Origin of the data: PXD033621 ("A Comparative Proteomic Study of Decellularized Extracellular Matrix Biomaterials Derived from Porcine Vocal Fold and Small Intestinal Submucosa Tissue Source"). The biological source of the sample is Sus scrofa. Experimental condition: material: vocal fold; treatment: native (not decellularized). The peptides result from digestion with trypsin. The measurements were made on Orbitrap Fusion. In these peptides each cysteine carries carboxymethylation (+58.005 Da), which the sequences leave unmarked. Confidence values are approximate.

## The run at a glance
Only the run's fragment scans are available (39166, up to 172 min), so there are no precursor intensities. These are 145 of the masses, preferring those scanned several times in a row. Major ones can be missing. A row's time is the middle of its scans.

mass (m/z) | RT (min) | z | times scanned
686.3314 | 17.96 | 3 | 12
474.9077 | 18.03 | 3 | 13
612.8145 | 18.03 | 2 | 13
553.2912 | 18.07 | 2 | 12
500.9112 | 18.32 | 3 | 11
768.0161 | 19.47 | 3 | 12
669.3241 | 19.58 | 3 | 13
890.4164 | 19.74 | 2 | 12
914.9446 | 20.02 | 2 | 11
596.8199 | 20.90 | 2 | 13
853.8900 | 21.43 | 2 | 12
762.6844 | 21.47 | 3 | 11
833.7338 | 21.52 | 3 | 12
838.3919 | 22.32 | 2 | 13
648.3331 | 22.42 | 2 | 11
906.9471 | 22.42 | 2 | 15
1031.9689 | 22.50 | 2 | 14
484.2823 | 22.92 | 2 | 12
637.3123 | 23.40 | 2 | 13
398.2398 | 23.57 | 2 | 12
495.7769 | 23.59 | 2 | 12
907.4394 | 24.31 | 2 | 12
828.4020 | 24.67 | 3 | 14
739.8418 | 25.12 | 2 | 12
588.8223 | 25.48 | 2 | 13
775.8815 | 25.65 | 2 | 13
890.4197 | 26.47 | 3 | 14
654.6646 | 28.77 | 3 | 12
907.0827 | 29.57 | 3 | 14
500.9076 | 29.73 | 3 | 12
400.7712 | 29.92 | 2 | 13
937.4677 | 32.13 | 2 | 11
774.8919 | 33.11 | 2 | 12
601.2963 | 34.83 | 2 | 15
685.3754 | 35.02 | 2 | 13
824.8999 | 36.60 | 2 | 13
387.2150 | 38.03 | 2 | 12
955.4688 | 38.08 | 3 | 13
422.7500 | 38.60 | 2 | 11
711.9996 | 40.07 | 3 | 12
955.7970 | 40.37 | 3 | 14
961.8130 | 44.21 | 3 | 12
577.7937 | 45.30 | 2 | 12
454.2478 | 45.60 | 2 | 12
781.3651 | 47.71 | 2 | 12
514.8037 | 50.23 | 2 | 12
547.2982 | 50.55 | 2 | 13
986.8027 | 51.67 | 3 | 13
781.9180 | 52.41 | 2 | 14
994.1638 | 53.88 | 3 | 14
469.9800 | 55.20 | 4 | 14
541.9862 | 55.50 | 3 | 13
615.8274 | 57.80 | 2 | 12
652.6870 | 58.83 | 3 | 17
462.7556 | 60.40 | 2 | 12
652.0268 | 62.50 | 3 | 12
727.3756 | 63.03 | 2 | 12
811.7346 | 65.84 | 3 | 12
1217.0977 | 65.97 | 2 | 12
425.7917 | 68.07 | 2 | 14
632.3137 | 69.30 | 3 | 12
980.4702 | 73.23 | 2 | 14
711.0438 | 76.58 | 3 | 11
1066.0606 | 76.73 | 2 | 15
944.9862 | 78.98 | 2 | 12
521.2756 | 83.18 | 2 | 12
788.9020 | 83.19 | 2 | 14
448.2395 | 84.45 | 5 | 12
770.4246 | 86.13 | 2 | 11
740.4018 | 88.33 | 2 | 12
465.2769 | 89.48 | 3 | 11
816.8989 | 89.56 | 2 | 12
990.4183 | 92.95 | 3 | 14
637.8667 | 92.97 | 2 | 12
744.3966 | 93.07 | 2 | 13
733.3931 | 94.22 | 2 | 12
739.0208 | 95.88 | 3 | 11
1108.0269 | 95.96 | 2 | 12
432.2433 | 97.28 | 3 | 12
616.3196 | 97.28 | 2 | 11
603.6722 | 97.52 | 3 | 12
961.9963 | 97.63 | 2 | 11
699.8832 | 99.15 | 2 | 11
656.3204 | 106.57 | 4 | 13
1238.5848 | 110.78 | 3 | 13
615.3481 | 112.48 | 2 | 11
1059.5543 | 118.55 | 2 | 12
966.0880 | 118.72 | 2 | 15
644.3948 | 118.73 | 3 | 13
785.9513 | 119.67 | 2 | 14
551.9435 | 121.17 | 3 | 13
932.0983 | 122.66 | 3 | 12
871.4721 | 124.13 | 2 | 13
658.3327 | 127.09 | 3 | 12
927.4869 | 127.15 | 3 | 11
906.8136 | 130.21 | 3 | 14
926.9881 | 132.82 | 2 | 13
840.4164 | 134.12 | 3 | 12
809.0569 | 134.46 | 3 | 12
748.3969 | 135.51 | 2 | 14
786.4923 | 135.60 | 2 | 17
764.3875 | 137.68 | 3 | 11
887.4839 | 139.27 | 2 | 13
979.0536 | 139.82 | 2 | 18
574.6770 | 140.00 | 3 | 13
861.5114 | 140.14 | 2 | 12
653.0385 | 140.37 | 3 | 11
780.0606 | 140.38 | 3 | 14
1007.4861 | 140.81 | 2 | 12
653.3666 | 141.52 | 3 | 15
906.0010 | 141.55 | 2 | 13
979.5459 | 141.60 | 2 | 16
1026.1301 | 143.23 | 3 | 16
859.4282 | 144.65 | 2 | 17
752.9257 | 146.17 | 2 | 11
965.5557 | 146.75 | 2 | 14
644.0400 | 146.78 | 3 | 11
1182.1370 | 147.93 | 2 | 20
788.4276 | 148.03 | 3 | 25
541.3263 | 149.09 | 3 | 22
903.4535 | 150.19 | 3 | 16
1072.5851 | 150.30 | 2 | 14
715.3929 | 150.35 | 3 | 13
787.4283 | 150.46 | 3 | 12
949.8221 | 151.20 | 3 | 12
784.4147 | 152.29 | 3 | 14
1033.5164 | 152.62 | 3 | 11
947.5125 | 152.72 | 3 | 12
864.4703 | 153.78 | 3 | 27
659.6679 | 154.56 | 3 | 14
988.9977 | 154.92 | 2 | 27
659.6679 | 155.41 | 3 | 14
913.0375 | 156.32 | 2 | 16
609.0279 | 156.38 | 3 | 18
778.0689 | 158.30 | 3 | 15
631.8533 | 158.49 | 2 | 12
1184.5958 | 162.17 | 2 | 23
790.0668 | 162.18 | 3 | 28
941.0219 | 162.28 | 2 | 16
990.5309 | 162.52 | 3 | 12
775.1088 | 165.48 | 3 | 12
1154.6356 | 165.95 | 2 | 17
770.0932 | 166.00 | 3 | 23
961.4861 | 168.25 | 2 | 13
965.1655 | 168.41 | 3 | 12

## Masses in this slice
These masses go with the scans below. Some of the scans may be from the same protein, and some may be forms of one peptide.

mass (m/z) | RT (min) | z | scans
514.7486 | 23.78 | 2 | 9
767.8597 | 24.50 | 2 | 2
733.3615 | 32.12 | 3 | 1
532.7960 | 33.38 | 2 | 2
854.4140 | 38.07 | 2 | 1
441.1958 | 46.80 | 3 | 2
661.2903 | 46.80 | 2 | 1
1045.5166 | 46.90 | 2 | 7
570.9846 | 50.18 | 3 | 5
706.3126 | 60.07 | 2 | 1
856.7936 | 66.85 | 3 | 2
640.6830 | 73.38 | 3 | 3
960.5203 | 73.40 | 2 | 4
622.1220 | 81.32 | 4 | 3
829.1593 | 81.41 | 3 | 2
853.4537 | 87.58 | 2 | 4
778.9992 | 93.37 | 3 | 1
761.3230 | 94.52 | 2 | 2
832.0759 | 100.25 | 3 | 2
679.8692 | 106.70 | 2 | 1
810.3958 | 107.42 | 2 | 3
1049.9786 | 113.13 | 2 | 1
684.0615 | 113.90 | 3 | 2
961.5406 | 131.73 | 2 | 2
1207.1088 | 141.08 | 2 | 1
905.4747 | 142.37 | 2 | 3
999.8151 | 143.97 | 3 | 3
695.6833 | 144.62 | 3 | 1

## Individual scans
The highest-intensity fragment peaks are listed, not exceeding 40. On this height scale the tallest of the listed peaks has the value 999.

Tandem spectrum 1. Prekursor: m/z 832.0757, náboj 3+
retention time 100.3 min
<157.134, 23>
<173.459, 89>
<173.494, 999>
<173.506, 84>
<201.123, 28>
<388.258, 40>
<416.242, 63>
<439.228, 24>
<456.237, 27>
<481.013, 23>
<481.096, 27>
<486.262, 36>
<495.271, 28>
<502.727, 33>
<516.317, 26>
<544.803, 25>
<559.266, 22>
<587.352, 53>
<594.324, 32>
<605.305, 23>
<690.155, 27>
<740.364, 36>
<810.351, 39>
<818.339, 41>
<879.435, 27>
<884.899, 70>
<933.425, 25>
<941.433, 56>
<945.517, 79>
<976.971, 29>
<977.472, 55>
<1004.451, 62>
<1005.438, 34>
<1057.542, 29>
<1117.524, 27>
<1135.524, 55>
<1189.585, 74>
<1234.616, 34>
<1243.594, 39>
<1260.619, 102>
Fragment matches:
388.258 y4+
516.317 y5+ +Q
587.352 y6+ +A
416.242 y8++ +PF
945.517 y9+ +N
1189.585 y11+ +DE
1260.619 y12+ +A
1135.524 b12+
1234.616 b13+ +V
1057.542 y10-NH3+
1243.594 y12-NH3+
818.339 b9-H2O+
1004.451 b11-H2O+
1005.438 b11-NH3+
1117.524 b12-H2O+
Sequences that fit:
1) VSN(deam)GAGTM(ox)TVSLVADENPFAQGALK [0.90]
Protein: Gelsolin (GSN, P20305)

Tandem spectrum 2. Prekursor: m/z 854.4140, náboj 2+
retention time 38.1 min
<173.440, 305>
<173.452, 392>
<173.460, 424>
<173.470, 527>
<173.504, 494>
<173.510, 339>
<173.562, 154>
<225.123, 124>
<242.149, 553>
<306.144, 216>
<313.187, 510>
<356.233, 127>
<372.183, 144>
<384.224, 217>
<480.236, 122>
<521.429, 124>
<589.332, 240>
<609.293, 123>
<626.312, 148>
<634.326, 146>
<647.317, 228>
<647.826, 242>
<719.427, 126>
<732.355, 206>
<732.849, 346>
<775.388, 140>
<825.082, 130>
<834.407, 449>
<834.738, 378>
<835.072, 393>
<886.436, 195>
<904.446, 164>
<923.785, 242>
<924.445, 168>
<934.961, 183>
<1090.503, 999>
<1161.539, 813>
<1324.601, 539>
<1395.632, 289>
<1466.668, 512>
Fragment matches:
589.332 y5+
775.388 y7+ +AD
904.446 y8+ +E
1090.503 y10+ +GE
1161.539 y11+ +A
1324.601 y12+ +Y
1395.632 y13+ +A
1466.668 y14+ +A
242.149 b2+ +LQ
313.187 b3+ +A
384.224 b4+ +A
372.183 y3-NH3+
886.436 y8-H2O+
225.123 b2-NH3+
306.144 internal AAY
Sequences that fit:
1) LQAAYAGEEADSIQNK [0.99]
Protein: Spectrin beta chain (SPTB, A0A4X1UEV8)

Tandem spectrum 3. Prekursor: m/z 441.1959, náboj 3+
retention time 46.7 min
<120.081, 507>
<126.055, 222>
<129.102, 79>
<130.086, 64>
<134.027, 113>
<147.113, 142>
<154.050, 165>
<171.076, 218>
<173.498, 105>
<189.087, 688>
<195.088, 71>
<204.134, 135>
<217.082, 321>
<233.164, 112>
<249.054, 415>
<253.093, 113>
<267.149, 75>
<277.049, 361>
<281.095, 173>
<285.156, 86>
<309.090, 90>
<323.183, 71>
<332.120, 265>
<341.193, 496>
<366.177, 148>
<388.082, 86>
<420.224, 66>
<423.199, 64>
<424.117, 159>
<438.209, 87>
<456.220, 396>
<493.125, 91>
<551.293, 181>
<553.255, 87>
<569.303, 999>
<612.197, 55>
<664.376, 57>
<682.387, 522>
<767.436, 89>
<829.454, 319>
Fragment matches:
147.113 y1+ +K
204.134 y2+ +G
341.193 y3+ +H
456.220 y4+ +D
569.303 y5+ +L
285.156 y5++
682.387 y6+ +I
829.454 y7+ +F
553.255 y9++ +DC
217.082 b2+ +SE
493.125 b4+ +DC
129.102 y1-H2O+
130.086 y1-NH3+
323.183 y3-H2O+
438.209 y4-H2O+
551.293 y5-H2O+
664.376 y6-H2O+
189.087 a2+
195.088 internal HG
249.054 internal DC-CO
253.093 internal DH
277.049 internal DC
281.095 internal CF-CO
309.090 internal CF
366.177 internal LDH
423.199 internal LDHG
424.117 internal DCF
120.081 imm F
Sequences that fit:
1) SEDCFILDHGK [0.99]
Protein: Gelsolin (GSN, P20305)

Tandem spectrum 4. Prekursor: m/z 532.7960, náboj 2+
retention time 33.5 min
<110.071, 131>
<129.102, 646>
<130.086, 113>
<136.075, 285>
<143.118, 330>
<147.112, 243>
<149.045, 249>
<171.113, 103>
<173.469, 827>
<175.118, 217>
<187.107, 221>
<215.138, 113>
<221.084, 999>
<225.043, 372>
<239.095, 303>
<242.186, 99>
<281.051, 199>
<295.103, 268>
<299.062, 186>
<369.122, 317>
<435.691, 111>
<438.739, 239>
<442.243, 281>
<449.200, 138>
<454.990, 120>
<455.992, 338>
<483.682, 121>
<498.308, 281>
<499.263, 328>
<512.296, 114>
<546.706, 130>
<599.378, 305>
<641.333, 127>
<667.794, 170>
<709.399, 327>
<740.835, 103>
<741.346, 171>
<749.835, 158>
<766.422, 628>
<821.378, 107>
Fragment matches:
175.118 y1+ +R
442.243 y4+ +PP(ox)G
499.263 y5+ +G
709.399 y7+ +PL
766.422 y8+ +G
171.113 b2+ +GL
143.118 a2+
Sequences that fit:
1) GLQGPLGPP(ox)GR [0.70]
Protein: Collagen type V alpha 3 chain (COL5A3, A0A8D1M359), if the peptide is right

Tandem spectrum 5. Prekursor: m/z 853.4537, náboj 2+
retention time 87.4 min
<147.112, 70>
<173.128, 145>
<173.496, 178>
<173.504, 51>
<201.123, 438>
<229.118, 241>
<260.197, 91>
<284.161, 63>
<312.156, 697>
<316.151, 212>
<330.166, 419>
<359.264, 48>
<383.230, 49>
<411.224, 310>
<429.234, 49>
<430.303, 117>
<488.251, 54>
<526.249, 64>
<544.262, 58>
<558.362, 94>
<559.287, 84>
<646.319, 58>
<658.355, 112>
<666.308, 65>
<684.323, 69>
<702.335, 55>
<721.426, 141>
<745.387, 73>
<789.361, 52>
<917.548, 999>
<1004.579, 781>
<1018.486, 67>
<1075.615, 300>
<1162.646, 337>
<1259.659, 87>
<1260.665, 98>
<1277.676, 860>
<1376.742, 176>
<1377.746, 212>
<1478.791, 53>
Fragment matches:
147.112 y1+ +K
260.197 y2+ +I
359.264 y3+ +V
430.303 y4+ +A
558.362 y5+ +Q
721.426 y6+ +Y
917.548 y8+ +PV
1004.579 y9+ +S
1075.615 y10+ +A
1162.646 y11+ +S
1277.676 y12+ +D
1376.742 y13+ +V
229.118 b2+ +DL
330.166 b3+ +T
429.234 b4+ +V
544.262 b5+ +D
702.335 b7+ +SA
789.361 b8+ +S
1259.659 y12-H2O+
312.156 b3-H2O+
411.224 b4-H2O+
526.249 b5-H2O+
684.323 b7-H2O+
201.123 a2+
284.161 internal SPV
316.151 internal TVD
488.251 internal PVYQ
559.287 internal PVYQA
658.355 internal PVYQAV
1260.665 y12-H2O+ M+1
1377.746 y13+ M+1
Sequences that fit:
1) DLTVDSASPVYQAVIK [0.99]
Protein: LIM domain binding 3 (A0A4X1VGY6)

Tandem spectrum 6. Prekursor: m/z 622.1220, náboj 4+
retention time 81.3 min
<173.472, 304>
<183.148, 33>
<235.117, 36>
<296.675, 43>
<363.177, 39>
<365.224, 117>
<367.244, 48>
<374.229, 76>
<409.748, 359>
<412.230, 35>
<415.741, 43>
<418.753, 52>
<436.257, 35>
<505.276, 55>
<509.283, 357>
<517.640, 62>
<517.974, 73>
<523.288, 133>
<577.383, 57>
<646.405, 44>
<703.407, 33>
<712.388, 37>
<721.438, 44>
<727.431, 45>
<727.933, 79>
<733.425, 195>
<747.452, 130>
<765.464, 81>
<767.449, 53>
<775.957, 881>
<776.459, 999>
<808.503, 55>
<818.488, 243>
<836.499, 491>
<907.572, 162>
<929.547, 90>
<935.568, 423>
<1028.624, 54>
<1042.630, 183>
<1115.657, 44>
Fragment matches:
412.230 y3+ +HQK
509.283 y4+ +P
721.438 y6+ +VI
818.488 y7+ +P
409.748 y7++
1028.624 y9+ +PL
1115.657 y10+ +S
727.431 y13++ +PIQ
775.957 y14++ +P
517.640 y14+++
367.244 b3+ +RPI
577.383 b5+ +PI
765.464 b7+ +ST
836.499 b8+ +A
418.753 b8++
935.568 b9+ +V
767.449 y14-NH3++
646.405 b6-H2O+
747.452 b7-H2O+
374.229 b7-H2O++
808.503 a8+
907.572 a9+
235.117 internal PH
363.177 internal PHQ
436.257 internal PPIQ
523.288 internal PPIQS
517.974 y14+++ M+1
776.459 y14++ M+1
Sequences that fit:
1) RPIPISTAVPPIQSPLPVIPHQK [0.99]
Protein: LIM domain binding 3 (A0A4X1VGY6)

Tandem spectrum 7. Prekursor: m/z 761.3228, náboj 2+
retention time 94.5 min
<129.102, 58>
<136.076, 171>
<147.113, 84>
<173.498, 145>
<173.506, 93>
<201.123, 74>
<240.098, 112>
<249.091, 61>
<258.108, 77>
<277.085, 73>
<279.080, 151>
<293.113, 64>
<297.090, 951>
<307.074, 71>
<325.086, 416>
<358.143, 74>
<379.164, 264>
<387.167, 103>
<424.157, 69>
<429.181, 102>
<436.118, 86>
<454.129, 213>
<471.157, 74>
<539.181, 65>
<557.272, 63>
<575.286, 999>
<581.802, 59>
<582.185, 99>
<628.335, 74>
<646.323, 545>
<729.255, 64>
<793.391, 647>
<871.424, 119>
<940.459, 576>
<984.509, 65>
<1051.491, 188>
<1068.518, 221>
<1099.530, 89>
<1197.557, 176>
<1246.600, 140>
Fragment matches:
147.113 y1+ +K
379.164 y3+ +CA
575.286 y5+ +PV
646.323 y6+ +A
793.391 y7+ +F
940.459 y8+ +F
1068.518 y9+ +Q
1197.557 y10+ +E
325.086 b2+ +CY
454.129 b3+ +E
582.185 b4+ +Q
729.255 b5+ +F
129.102 y1-H2O+
201.123 y2-NH3+
1051.491 y9-NH3+
307.074 b2-H2O+
436.118 b3-H2O+
297.090 a2+
240.098 internal EQ-H2O
258.108 internal EQ
293.113 internal YE
358.143 internal PVC
429.181 internal APVC
136.076 imm Y
Sequences that fit:
1) CYEQFFAPVCAK [0.99]
Protein: LIM domain binding 3 (A0A4X1VGY6)

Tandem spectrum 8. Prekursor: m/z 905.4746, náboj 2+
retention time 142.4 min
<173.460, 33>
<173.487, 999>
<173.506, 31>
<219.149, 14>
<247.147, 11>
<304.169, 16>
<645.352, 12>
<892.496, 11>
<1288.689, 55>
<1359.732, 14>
Fragment matches:
1288.689 y12+
1359.732 y13+ +A
247.147 b2+ +VF
304.169 b3+ +G
219.149 a2+
Sequences that fit:
1) VFGFAPADLFEIGLEGK [0.90]
Protein: Apolipoprotein B (APOB, A0A8D1DBA1)

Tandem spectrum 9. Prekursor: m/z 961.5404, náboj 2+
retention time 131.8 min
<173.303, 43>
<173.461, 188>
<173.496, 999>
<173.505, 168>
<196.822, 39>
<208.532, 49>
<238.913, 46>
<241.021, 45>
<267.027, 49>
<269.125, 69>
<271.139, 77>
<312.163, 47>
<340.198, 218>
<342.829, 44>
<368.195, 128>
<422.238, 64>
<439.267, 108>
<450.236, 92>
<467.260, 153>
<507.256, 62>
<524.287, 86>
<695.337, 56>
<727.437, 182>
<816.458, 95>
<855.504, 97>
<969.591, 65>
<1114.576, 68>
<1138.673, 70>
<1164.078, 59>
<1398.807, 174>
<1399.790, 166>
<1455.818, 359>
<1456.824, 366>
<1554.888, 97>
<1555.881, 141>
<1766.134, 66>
Fragment matches:
727.437 y7+
855.504 y8+ +Q
1138.673 y11+ +GLL
1398.807 y13+ +PY
1455.818 y14+ +G
1554.888 y15+ +V
269.125 b3+ +GPN
368.195 b4+ +V
467.260 b5+ +V
524.287 b6+ +G
450.236 b5-NH3+
507.256 b6-NH3+
340.198 a4+
439.267 a5+
1456.824 y14+ M+1
1555.881 y15+ M+1
Sequences that fit:
1) GPNVVGPYGLLQPIADALK [0.90]
Protein: NADH-ubiquinone oxidoreductase chain 1 (MT-ND1, O79874)

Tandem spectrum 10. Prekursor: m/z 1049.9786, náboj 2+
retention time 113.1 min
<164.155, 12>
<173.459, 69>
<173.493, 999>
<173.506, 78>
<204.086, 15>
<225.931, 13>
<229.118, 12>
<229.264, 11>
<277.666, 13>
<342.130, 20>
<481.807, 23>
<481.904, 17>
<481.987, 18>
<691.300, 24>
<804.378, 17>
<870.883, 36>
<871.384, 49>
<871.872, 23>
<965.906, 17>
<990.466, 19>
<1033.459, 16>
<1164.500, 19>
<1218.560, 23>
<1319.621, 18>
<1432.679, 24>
Fragment matches:
691.300 y6+
804.378 y7+ +L
990.466 y8+ +W
1218.560 y10+ +NN
1319.621 y11+ +T
1432.679 y12+ +L
Sequences that fit:
1) GFSTCILTNNWLDDSAQR [0.90]
Protein: Bifunctional epoxide hydrolase 2 (EPHX2, Q6Q2C2)

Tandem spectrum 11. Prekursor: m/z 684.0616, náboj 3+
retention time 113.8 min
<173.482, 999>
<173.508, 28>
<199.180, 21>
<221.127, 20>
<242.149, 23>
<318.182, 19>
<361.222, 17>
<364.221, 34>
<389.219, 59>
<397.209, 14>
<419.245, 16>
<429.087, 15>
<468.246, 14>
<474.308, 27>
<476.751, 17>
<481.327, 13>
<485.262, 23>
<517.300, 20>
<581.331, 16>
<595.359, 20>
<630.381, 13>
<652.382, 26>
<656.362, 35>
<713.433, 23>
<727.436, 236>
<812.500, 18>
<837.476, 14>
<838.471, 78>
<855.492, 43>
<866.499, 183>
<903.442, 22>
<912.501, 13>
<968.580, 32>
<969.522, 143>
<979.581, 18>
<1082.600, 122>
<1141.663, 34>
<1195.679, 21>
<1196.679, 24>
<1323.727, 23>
Against scan 9, this peptide measures about 128.10 Da heavier. Recurring here: that scan's y7+ and y8+. Moved by the same mass: that scan's b5+ to 595.359 (b6+ here), b6+ to 652.382 (b7+ here).
Fragment matches:
517.300 y5+
630.381 y6+ +I
727.436 y7+ +P
364.221 y7++
855.492 y8+ +Q
968.580 y9+ +L
595.359 b6+
652.382 b7+ +G
912.501 b9+ +PY
969.522 b10+ +G
485.262 b10++
1082.600 b11+ +L
1195.679 b12+ +L
1323.727 b13+ +Q
837.476 y8-H2O+
838.471 y8-NH3+
419.245 y8-H2O++
318.182 b7-NH3++
476.751 b10-NH3++
397.209 internal PIAD
468.246 internal PIADA
581.331 internal PIADAL
1196.679 b12+ M+1
Sequences that fit:
1) KGPNVVGPYGLLQPIADALK [0.90]
Protein: NADH-ubiquinone oxidoreductase chain 1 (MT-ND1, O79874)

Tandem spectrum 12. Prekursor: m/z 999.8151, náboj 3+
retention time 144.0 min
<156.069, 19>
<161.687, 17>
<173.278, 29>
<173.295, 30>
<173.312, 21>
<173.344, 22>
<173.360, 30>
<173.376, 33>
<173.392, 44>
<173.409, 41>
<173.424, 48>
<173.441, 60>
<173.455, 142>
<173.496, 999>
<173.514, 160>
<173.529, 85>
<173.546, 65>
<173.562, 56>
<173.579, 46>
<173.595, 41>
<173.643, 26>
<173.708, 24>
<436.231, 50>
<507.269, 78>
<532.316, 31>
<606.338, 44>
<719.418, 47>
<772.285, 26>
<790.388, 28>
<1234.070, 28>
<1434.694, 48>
Fragment matches:
436.231 y4+
507.269 y5+ +A
606.338 y6+ +V
719.418 y7+ +L
1434.694 y13+
532.316 b5+
Sequences that fit:
1) ITAFVPNDGCLNFIEENDEVLVAGFGR [0.60]
Protein: Small ribosomal subunit protein uS12 (RPS23, Q6SA96), if the peptide is right

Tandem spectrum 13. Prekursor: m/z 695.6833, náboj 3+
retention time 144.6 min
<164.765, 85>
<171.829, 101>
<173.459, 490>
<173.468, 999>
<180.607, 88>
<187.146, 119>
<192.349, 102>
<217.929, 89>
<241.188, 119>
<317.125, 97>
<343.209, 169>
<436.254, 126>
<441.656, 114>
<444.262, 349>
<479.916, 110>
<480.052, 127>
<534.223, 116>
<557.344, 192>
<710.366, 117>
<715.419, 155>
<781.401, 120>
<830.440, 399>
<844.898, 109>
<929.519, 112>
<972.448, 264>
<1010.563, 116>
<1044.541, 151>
Fragment matches:
343.209 y3+ +APR
444.262 y4+ +T
557.344 y5+ +L
715.419 y7+ +GT
830.440 y8+ +D
929.519 y9+ +V
1044.541 y10+ +D
781.401 y14-NH3++
Sequences that fit:
1) (ac)-AAPGPALCLFDVDGTLTAPR [0.90]
Protein: Phosphomannomutase (A0A8D1VLC0)

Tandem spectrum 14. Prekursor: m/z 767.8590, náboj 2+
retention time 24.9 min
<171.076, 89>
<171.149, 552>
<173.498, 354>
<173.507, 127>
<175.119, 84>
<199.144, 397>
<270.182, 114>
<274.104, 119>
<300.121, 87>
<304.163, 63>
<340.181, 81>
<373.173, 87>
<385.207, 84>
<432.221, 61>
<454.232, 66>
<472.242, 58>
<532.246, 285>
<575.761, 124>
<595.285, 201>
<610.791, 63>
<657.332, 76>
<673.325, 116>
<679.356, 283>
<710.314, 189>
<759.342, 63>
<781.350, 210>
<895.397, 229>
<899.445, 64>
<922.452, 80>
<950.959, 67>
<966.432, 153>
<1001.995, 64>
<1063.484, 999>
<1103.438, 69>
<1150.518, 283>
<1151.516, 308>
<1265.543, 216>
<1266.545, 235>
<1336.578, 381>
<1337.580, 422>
Fragment matches:
175.119 y1+ +R
304.163 y2+ +E
432.221 y3+ +Q
595.285 y4+ +Y
710.314 y5+ +D
781.350 y6+ +A
895.397 y7+ +N
966.432 y8+ +A
1063.484 y9+ +P
532.246 y9++
1150.518 y10+ +S
575.761 y10++
1265.543 y11+ +N(deam)
1336.578 y12+ +A
199.144 b2+ +VV
270.182 b3+ +A
385.207 b4+ +N(deam)
472.242 b5+ +S
454.232 b5-H2O+
171.149 a2+
759.342 parent-NH3++
274.104 internal AN(deam)S
300.121 internal N(deam)SP
373.173 internal VAN(deam)S
1151.516 y10+ M+1
1266.545 y11+ M+1
1337.580 y12+ M+1
Sequences that fit:
1) VVAN(deam)SPANADYQER [0.99]
Protein: LIM domain binding 3 (A0A4X1VGY6)

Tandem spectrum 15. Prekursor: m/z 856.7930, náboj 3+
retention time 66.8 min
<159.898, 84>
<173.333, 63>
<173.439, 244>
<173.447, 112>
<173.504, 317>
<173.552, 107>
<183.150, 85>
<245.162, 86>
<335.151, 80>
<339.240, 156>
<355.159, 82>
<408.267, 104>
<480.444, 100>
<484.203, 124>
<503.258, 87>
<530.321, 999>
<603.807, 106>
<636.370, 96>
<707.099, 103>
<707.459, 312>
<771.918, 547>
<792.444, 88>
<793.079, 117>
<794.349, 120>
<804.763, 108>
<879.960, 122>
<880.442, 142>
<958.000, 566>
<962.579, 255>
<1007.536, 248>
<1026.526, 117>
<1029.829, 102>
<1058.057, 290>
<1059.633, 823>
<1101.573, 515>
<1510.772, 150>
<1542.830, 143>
Fragment matches:
707.459 y6+
962.579 y9+ +PAS
1059.633 y10+ +P
530.321 y10++
1542.830 y14+
771.918 y14++
879.960 y16++ +TD
958.000 y18++ +GV
1007.536 y19++ +V
1058.057 y20++ +T
1101.573 y21++ +S
804.763 y23+++ +PL
636.370 b7-H2O+
339.240 internal PLK
355.159 internal PQE
484.203 internal PQEE
Sequences that fit:
1) VGPLSTVGVTDPQEEPPASPPLKPR [0.90]
Protein: Tenascin XB (TNXB, A0A8D0Q1S3)

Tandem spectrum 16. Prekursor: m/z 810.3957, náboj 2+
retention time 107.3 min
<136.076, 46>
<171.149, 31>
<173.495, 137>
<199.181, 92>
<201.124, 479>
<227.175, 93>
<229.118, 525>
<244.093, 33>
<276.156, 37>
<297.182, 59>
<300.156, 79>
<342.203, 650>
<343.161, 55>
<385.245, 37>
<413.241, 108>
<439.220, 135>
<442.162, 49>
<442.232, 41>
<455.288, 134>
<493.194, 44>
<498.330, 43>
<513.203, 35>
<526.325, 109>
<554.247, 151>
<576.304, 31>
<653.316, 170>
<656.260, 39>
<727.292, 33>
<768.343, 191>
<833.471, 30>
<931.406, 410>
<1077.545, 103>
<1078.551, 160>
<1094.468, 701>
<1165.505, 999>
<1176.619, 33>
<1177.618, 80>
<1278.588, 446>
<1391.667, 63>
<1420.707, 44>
Fragment matches:
276.156 y2+ +EK
439.220 y3+ +Y
554.247 y4+ +D
653.316 y5+ +V
768.343 y6+ +D
931.406 y7+ +Y
1094.468 y8+ +Y
1165.505 y9+ +A
1278.588 y10+ +L
1391.667 y11+ +L
229.118 b2+ +DL
342.203 b3+ +L
455.288 b4+ +L
526.325 b5+ +A
201.124 a2+
498.330 a5+
199.181 internal LL-CO
227.175 internal LL
442.162 internal YYD
493.194 internal YDVD
136.076 imm Y
Sequences that fit:
1) DLLLAYYDVDYEK [0.99]
Protein: Protein disulfide-isomerase (grp-58, E1CAJ5)

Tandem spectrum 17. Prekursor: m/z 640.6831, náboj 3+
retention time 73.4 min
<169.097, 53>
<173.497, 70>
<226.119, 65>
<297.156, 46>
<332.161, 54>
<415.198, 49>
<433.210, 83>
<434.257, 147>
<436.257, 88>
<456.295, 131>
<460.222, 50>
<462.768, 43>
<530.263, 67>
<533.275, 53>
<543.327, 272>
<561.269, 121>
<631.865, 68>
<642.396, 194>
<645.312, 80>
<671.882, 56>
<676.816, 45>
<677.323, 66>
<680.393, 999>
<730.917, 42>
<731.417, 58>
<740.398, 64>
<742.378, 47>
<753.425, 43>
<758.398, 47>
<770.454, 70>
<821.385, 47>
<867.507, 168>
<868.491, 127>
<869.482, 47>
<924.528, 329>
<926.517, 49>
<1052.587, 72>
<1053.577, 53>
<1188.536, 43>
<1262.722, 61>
Fragment matches:
456.295 y4+
543.327 y5+ +S
642.396 y6+ +V
770.454 y7+ +Q
867.507 y8+ +P
434.257 y8++
924.528 y9+ +G
462.768 y9++
1052.587 y10+ +Q
1262.722 y12+ +PL
631.865 y12++
680.393 y13++ +P
730.917 y14++ +T
226.119 b3+ +GAP
297.156 b4+ +A
460.222 b5+ +Y
561.269 b6+ +T
753.425 y7-NH3+
671.882 y13-NH3++
533.275 a6+
169.097 internal AP
332.161 internal PAY
433.210 internal PAYT
436.257 internal PPLQ
530.263 internal PAYTP
731.417 y14++ M+1
Sequences that fit:
1) GAPAYTPPLQGPQVSPLAR [0.99]
Protein: LIM domain binding 3 (A0A4X1VGY6)

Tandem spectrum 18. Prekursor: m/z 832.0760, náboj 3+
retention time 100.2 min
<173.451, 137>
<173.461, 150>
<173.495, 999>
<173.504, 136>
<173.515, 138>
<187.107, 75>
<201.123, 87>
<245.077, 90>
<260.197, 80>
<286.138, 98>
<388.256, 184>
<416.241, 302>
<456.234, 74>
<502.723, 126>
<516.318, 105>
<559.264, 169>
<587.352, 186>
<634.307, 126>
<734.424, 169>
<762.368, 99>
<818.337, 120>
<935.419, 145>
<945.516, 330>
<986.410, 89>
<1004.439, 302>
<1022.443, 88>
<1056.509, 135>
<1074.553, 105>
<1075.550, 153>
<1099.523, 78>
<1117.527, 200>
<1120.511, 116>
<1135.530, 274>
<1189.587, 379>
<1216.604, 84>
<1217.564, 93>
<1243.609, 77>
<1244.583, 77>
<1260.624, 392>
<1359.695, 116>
The same precursor as scan 1 and at about the same time. The peaks in common include scan 1's b12+, y4+, y5+, y6+, y8++, y9+, y11+ and y12+.
Fragment matches:
260.197 y2+ +LK
388.256 y4+ +GA
516.318 y5+ +Q
587.352 y6+ +A
734.424 y7+ +F
416.241 y8++ +P
945.516 y9+ +N
1074.553 y10+ +E
1189.587 y11+ +D
1260.624 y12+ +A
1359.695 y13+ +V
187.107 b2+ +VS
935.419 b10+
1022.443 b11+ +S
1135.530 b12+ +L
1243.609 y12-NH3+
818.337 b9-H2O+
1004.439 b11-H2O+
1117.527 b12-H2O+
1217.564 b13-NH3+
201.123 internal TV
245.077 internal DE
286.138 internal VAD
Sequences that fit:
1) VSN(deam)GAGTM(ox)TVSLVADENPFAQGALK [0.90]
Protein: Gelsolin (GSN, P20305)

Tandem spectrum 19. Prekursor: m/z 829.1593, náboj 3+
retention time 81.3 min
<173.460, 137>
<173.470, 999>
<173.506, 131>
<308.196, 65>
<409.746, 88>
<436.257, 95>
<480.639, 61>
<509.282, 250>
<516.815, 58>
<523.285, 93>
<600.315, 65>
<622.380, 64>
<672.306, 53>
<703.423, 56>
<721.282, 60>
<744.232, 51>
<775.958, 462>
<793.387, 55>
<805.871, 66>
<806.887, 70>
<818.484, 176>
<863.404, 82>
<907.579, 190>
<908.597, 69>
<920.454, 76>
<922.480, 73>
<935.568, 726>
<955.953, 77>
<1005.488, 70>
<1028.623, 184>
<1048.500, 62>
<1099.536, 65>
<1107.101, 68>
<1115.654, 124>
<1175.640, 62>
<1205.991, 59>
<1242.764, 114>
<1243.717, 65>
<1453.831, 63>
The same neutral mass as scan 6, at another charge and at about the same time. Shared peaks include that scan's b9+, y4+, y7+, y7++, y9+, y10+ and y14++.
Fragment matches:
509.282 y4+
622.380 y5+ +I
818.484 y7+ +PV
409.746 y7++
1028.623 y9+ +PL
1115.654 y10+ +S
1243.717 y11+ +Q
1453.831 y13+ +PI
775.958 y14++ +P
935.568 b9+
516.815 b10++ +P
1242.764 b12+ +PI
308.196 internal PIP
436.257 internal PPIQ
523.285 internal PPIQS
Sequences that fit:
1) RPIPISTAVPPIQSPLPVIPHQK [0.90]
Protein: LIM domain binding 3 (A0A4X1VGY6)

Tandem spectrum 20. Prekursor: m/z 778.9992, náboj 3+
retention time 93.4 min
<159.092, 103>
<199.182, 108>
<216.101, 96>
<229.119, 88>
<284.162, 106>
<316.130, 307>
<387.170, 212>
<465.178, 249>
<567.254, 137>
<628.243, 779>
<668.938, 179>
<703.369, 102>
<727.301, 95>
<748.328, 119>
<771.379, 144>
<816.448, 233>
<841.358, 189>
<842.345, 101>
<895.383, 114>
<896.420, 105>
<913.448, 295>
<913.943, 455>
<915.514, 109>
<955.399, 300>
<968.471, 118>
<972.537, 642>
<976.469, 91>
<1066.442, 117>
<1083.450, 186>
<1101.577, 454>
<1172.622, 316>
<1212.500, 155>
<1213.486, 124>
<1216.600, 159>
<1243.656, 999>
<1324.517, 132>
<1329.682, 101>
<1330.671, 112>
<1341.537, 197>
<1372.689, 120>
Fragment matches:
465.178 y3+ +CER
628.243 y4+ +Y
727.301 y5+ +V
841.358 y6+ +N
955.399 y7+ +N
1083.450 y8+ +Q
1212.500 y9+ +E
1341.537 y10+ +E
748.328 b7+
895.383 b8+ +F
1066.442 y8-NH3+
1324.517 y10-NH3+
284.162 b3-H2O+
Sequences that fit:
1) TSLADVCFVEEQNNVYCER [0.99]
Protein: LIM domain binding 3 (A0A4X1VGY6)

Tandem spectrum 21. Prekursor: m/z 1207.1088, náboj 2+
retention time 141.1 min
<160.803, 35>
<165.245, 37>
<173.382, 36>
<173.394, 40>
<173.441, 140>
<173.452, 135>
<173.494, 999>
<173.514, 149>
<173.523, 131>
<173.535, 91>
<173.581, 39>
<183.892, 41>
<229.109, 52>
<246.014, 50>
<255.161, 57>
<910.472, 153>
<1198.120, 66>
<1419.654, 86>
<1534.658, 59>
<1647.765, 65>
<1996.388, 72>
Fragment matches:
1419.654 y12+
1534.658 y13+ +D
1647.765 y14+ +L
1198.120 parent-H2O++
Sequences that fit:
1) QLGIIQLLDPEDVFTENPDEK [0.60]
Protein: Spectrin beta chain (SPTB, A0A4X1UEV8), if the peptide is right

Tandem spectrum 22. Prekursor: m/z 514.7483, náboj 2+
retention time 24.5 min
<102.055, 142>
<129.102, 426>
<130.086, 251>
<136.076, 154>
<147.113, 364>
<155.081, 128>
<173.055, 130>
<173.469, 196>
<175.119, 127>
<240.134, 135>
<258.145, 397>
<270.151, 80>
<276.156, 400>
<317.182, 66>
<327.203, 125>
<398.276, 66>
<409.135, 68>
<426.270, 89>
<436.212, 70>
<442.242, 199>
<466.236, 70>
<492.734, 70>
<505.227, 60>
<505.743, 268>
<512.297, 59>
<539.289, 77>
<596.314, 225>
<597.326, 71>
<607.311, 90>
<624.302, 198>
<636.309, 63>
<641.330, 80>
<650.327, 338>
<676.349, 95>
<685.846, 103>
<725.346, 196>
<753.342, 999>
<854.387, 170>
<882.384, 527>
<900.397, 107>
Fragment matches: none
Sequences that fit: no confident match

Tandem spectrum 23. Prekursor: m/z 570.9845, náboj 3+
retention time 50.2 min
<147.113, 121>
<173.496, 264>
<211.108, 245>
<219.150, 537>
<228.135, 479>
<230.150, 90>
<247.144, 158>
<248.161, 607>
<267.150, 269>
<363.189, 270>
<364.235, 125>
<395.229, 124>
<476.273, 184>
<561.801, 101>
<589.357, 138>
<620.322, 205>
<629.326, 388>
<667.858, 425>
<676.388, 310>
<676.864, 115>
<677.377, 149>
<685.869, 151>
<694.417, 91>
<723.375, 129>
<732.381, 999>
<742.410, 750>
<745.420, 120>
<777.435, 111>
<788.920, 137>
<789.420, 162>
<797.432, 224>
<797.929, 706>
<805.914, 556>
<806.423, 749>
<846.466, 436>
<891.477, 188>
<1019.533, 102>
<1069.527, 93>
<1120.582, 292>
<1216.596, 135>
Fragment matches: none
Sequences that fit: no peptide assigned

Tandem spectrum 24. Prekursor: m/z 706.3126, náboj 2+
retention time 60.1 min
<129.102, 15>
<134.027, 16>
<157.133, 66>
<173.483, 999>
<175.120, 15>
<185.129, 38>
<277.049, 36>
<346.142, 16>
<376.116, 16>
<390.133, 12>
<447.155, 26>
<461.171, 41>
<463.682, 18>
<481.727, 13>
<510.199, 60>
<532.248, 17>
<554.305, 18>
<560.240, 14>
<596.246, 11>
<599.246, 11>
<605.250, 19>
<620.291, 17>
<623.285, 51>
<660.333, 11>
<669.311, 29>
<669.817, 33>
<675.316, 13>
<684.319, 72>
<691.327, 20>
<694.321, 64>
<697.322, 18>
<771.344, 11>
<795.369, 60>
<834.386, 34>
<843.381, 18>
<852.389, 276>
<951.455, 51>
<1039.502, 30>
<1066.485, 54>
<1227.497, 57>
Fragment matches:
175.120 y1+ +R
510.199 y4+ +SCS
623.285 y5+ +I
694.321 y6+ +A
795.369 y7+ +T
852.389 y8+ +G
951.455 y9+ +V
1066.485 y10+ +D
1227.497 y11+ +C
185.129 b2+ +AL
346.142 b3+ +C
461.171 b4+ +D
560.240 b5+ +V
834.386 y8-H2O+
605.250 y11-H2O++
599.246 b6-H2O+
157.133 a2+
532.248 a5+
376.116 internal CDV
390.133 internal LCD
Sequences that fit:
1) ALCDVGTAISCSR [0.99]
Protein: vitamin-K-epoxide reductase (warfarin-sensitive) (A0A8D1DE96)

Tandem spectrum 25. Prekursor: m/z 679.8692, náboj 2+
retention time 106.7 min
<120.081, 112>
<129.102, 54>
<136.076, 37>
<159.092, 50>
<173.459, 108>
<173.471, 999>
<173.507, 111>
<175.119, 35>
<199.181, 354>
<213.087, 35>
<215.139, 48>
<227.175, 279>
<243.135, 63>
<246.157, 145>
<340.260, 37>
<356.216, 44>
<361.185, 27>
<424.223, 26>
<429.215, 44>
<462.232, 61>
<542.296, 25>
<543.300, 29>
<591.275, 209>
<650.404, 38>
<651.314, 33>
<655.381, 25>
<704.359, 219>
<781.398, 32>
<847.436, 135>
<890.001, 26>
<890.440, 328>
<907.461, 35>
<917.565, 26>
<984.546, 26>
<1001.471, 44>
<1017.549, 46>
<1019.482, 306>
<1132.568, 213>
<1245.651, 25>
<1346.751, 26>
Fragment matches:
175.119 y1+ +R
246.157 y2+ +A
361.185 y3+ +D
462.232 y4+ +T
591.275 y5+ +E
704.359 y6+ +L
890.440 y7+ +W
1019.482 y8+ +E
1132.568 y9+ +I
1245.651 y10+ +L
227.175 b2+ +IL
340.260 b3+ +I
655.381 b5+ +EW
1001.471 y8-H2O+
199.181 a2+
215.139 internal IE-CO
243.135 internal IE
356.216 internal LIE
429.215 internal IEW
542.296 internal LIEW
159.092 imm W
Sequences that fit:
1) ILIEWLETDAR [0.99]
Protein: Bifunctional epoxide hydrolase 2 (EPHX2, Q6Q2C2)

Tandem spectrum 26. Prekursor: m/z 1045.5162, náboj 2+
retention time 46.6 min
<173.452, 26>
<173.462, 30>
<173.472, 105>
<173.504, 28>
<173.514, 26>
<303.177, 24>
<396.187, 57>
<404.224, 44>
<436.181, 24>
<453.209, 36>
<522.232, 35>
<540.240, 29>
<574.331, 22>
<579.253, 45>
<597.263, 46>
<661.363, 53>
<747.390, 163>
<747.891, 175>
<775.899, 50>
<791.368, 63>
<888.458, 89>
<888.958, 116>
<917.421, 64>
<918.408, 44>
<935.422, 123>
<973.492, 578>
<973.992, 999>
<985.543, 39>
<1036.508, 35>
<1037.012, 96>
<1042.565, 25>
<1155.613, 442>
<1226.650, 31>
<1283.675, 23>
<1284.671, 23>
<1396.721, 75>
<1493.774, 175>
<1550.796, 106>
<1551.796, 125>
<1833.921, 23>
Fragment matches: none
Sequences that fit: none found

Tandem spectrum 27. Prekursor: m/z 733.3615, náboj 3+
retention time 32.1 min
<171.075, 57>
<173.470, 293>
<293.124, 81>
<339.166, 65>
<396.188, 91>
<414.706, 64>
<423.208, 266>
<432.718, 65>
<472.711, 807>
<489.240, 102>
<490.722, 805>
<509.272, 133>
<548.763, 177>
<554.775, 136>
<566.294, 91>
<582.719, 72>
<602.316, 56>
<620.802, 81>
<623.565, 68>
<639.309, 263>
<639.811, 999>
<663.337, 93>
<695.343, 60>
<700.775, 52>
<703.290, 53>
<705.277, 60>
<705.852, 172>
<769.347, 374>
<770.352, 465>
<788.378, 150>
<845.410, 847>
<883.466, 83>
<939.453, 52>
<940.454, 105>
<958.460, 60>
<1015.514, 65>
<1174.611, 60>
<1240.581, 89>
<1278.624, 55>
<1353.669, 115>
Fragment matches: none
Sequences that fit: no reliable match

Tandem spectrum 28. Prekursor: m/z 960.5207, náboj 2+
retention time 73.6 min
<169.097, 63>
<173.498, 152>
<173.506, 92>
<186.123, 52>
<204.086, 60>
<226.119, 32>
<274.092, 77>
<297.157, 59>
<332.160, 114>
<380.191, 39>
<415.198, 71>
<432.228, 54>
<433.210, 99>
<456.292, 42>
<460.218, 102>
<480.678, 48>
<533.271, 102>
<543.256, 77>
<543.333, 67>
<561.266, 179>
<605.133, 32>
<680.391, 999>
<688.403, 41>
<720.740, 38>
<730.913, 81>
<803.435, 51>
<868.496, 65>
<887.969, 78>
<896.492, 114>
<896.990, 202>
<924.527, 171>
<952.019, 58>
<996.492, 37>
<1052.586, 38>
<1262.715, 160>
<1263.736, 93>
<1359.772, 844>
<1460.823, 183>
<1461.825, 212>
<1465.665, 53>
The same neutral mass as scan 17, at another charge and at about the same time. The peaks in common include scan 17's b6+, y4+, y5+, y9+, y10+, y12+, y13++ and y14++.
Fragment matches:
456.292 y4+
543.333 y5+ +S
924.527 y9+
1052.586 y10+ +Q
1262.715 y12+ +PL
1359.772 y13+ +P
680.391 y13++
1460.823 y14+ +T
730.913 y14++
896.492 y17++ +PAY
226.119 b3+ +GAP
297.157 b4+ +A
460.218 b5+ +Y
561.266 b6+ +T
803.435 y15-H2O++
887.969 y17-NH3++
543.256 b6-H2O+
432.228 a5+
533.271 a6+
952.019 parent-NH3++
169.097 internal AP
332.160 internal PAY
433.210 internal PAYT
896.990 y17++ M+1
1461.825 y14+ M+1
Sequences that fit:
1) GAPAYTPPLQGPQVSPLAR [0.99]
Protein: LIM domain binding 3 (A0A4X1VGY6)

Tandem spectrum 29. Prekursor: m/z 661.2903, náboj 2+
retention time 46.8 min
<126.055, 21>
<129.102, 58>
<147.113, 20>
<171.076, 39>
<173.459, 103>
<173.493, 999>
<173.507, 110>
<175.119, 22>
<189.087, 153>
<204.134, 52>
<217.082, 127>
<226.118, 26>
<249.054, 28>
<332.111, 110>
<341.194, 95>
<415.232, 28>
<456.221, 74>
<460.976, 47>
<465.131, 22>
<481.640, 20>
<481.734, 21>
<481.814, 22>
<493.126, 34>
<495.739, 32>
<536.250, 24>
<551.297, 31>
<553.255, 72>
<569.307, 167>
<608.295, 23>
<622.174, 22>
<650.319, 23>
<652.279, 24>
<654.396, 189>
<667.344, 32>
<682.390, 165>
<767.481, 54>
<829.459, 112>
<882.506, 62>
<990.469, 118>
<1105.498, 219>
The same neutral mass as scan 3, in a different charge state and at about the same time. Shared peaks include that scan's y1+, y2+, y3+, y4+, y5+, y6+, y7+ and y9++.
Fragment matches:
147.113 y1+ +K
204.134 y2+ +G
341.194 y3+ +H
456.221 y4+ +D
569.307 y5+ +L
682.390 y6+ +I
829.459 y7+ +F
415.232 y7++
990.469 y8+ +C
495.739 y8++
1105.498 y9+ +D
553.255 y9++
217.082 b2+ +SE
332.111 b3+ +D
493.126 b4+ +C
129.102 y1-H2O+
551.297 y5-H2O+
622.174 b5-H2O+
189.087 a2+
465.131 a4+
652.279 parent-H2O++
Sequences that fit:
1) SEDCFILDHGK [0.99]
Protein: Gelsolin (GSN, P20305)

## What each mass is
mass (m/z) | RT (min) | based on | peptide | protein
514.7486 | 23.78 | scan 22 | unlabelled | -
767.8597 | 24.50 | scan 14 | VVAN(deam)SPANADYQER | LIM domain binding 3 (A0A4X1VGY6)
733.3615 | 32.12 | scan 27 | unlabelled | -
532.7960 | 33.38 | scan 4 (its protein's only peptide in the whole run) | GLQGPLGPP(ox)GR (uncertain) | COL5A3, if the peptide is right (rests on one peptide)
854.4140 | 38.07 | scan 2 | LQAAYAGEEADSIQNK | SPTB
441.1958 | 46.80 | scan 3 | SEDCFILDHGK | GSN
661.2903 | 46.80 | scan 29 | SEDCFILDHGK | GSN
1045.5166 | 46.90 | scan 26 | unlabelled | -
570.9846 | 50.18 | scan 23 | unlabelled | -
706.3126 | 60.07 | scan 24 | ALCDVGTAISCSR | vitamin-K-epoxide reductase (warfarin-sensitive) (A0A8D1DE96)
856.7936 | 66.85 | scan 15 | VGPLSTVGVTDPQEEPPASPPLKPR | TNXB
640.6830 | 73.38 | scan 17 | GAPAYTPPLQGPQVSPLAR | LIM domain binding 3 (A0A4X1VGY6)
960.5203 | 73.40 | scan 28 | GAPAYTPPLQGPQVSPLAR | LIM domain binding 3 (A0A4X1VGY6)
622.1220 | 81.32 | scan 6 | RPIPISTAVPPIQSPLPVIPHQK | LIM domain binding 3 (A0A4X1VGY6)
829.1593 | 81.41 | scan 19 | RPIPISTAVPPIQSPLPVIPHQK | LIM domain binding 3 (A0A4X1VGY6)
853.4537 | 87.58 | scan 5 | DLTVDSASPVYQAVIK | LIM domain binding 3 (A0A4X1VGY6)
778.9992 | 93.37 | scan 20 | TSLADVCFVEEQNNVYCER | LIM domain binding 3 (A0A4X1VGY6)
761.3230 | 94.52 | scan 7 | CYEQFFAPVCAK | LIM domain binding 3 (A0A4X1VGY6)
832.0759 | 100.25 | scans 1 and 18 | VSN(deam)GAGTM(ox)TVSLVADENPFAQGALK | GSN
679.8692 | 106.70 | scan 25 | ILIEWLETDAR | EPHX2
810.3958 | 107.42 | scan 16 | DLLLAYYDVDYEK | grp-58
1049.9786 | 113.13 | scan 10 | GFSTCILTNNWLDDSAQR | EPHX2
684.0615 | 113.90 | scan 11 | KGPNVVGPYGLLQPIADALK | MT-ND1
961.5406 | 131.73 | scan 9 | GPNVVGPYGLLQPIADALK | MT-ND1
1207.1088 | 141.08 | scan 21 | QLGIIQLLDPEDVFTENPDEK (uncertain) | SPTB, if the peptide is right
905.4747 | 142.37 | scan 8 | VFGFAPADLFEIGLEGK | APOB
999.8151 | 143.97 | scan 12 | ITAFVPNDGCLNFIEENDEVLVAGFGR (uncertain) | RPS23, if the peptide is right
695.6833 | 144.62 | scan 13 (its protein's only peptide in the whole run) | (ac)-AAPGPALCLFDVDGTLTAPR | Phosphomannomutase (A0A8D1VLC0) (rests on one peptide)

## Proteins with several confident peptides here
- Scans 1, 3, 18 and 29: 2 peptides of Gelsolin (GSN, P20305). These scans cover residues 293-328 of its 772 residues.
- Scans 5, 6, 7, 14, 17, 19, 20 and 28: 6 peptides of LIM domain binding 3 (A0A4X1VGY6). These scans cover residues 85-121, 189-204, 393-411 and 460-490 of its 605 residues.
- Scans 9 and 11: 2 peptides of NADH-ubiquinone oxidoreductase chain 1 (MT-ND1, O79874). These scans cover residues 35-54 of its 318 residues.
- Scans 10 and 25: 2 peptides of Bifunctional epoxide hydrolase 2 (EPHX2, Q6Q2C2). These scans cover residues 116-133 and 537-547 of its 555 residues.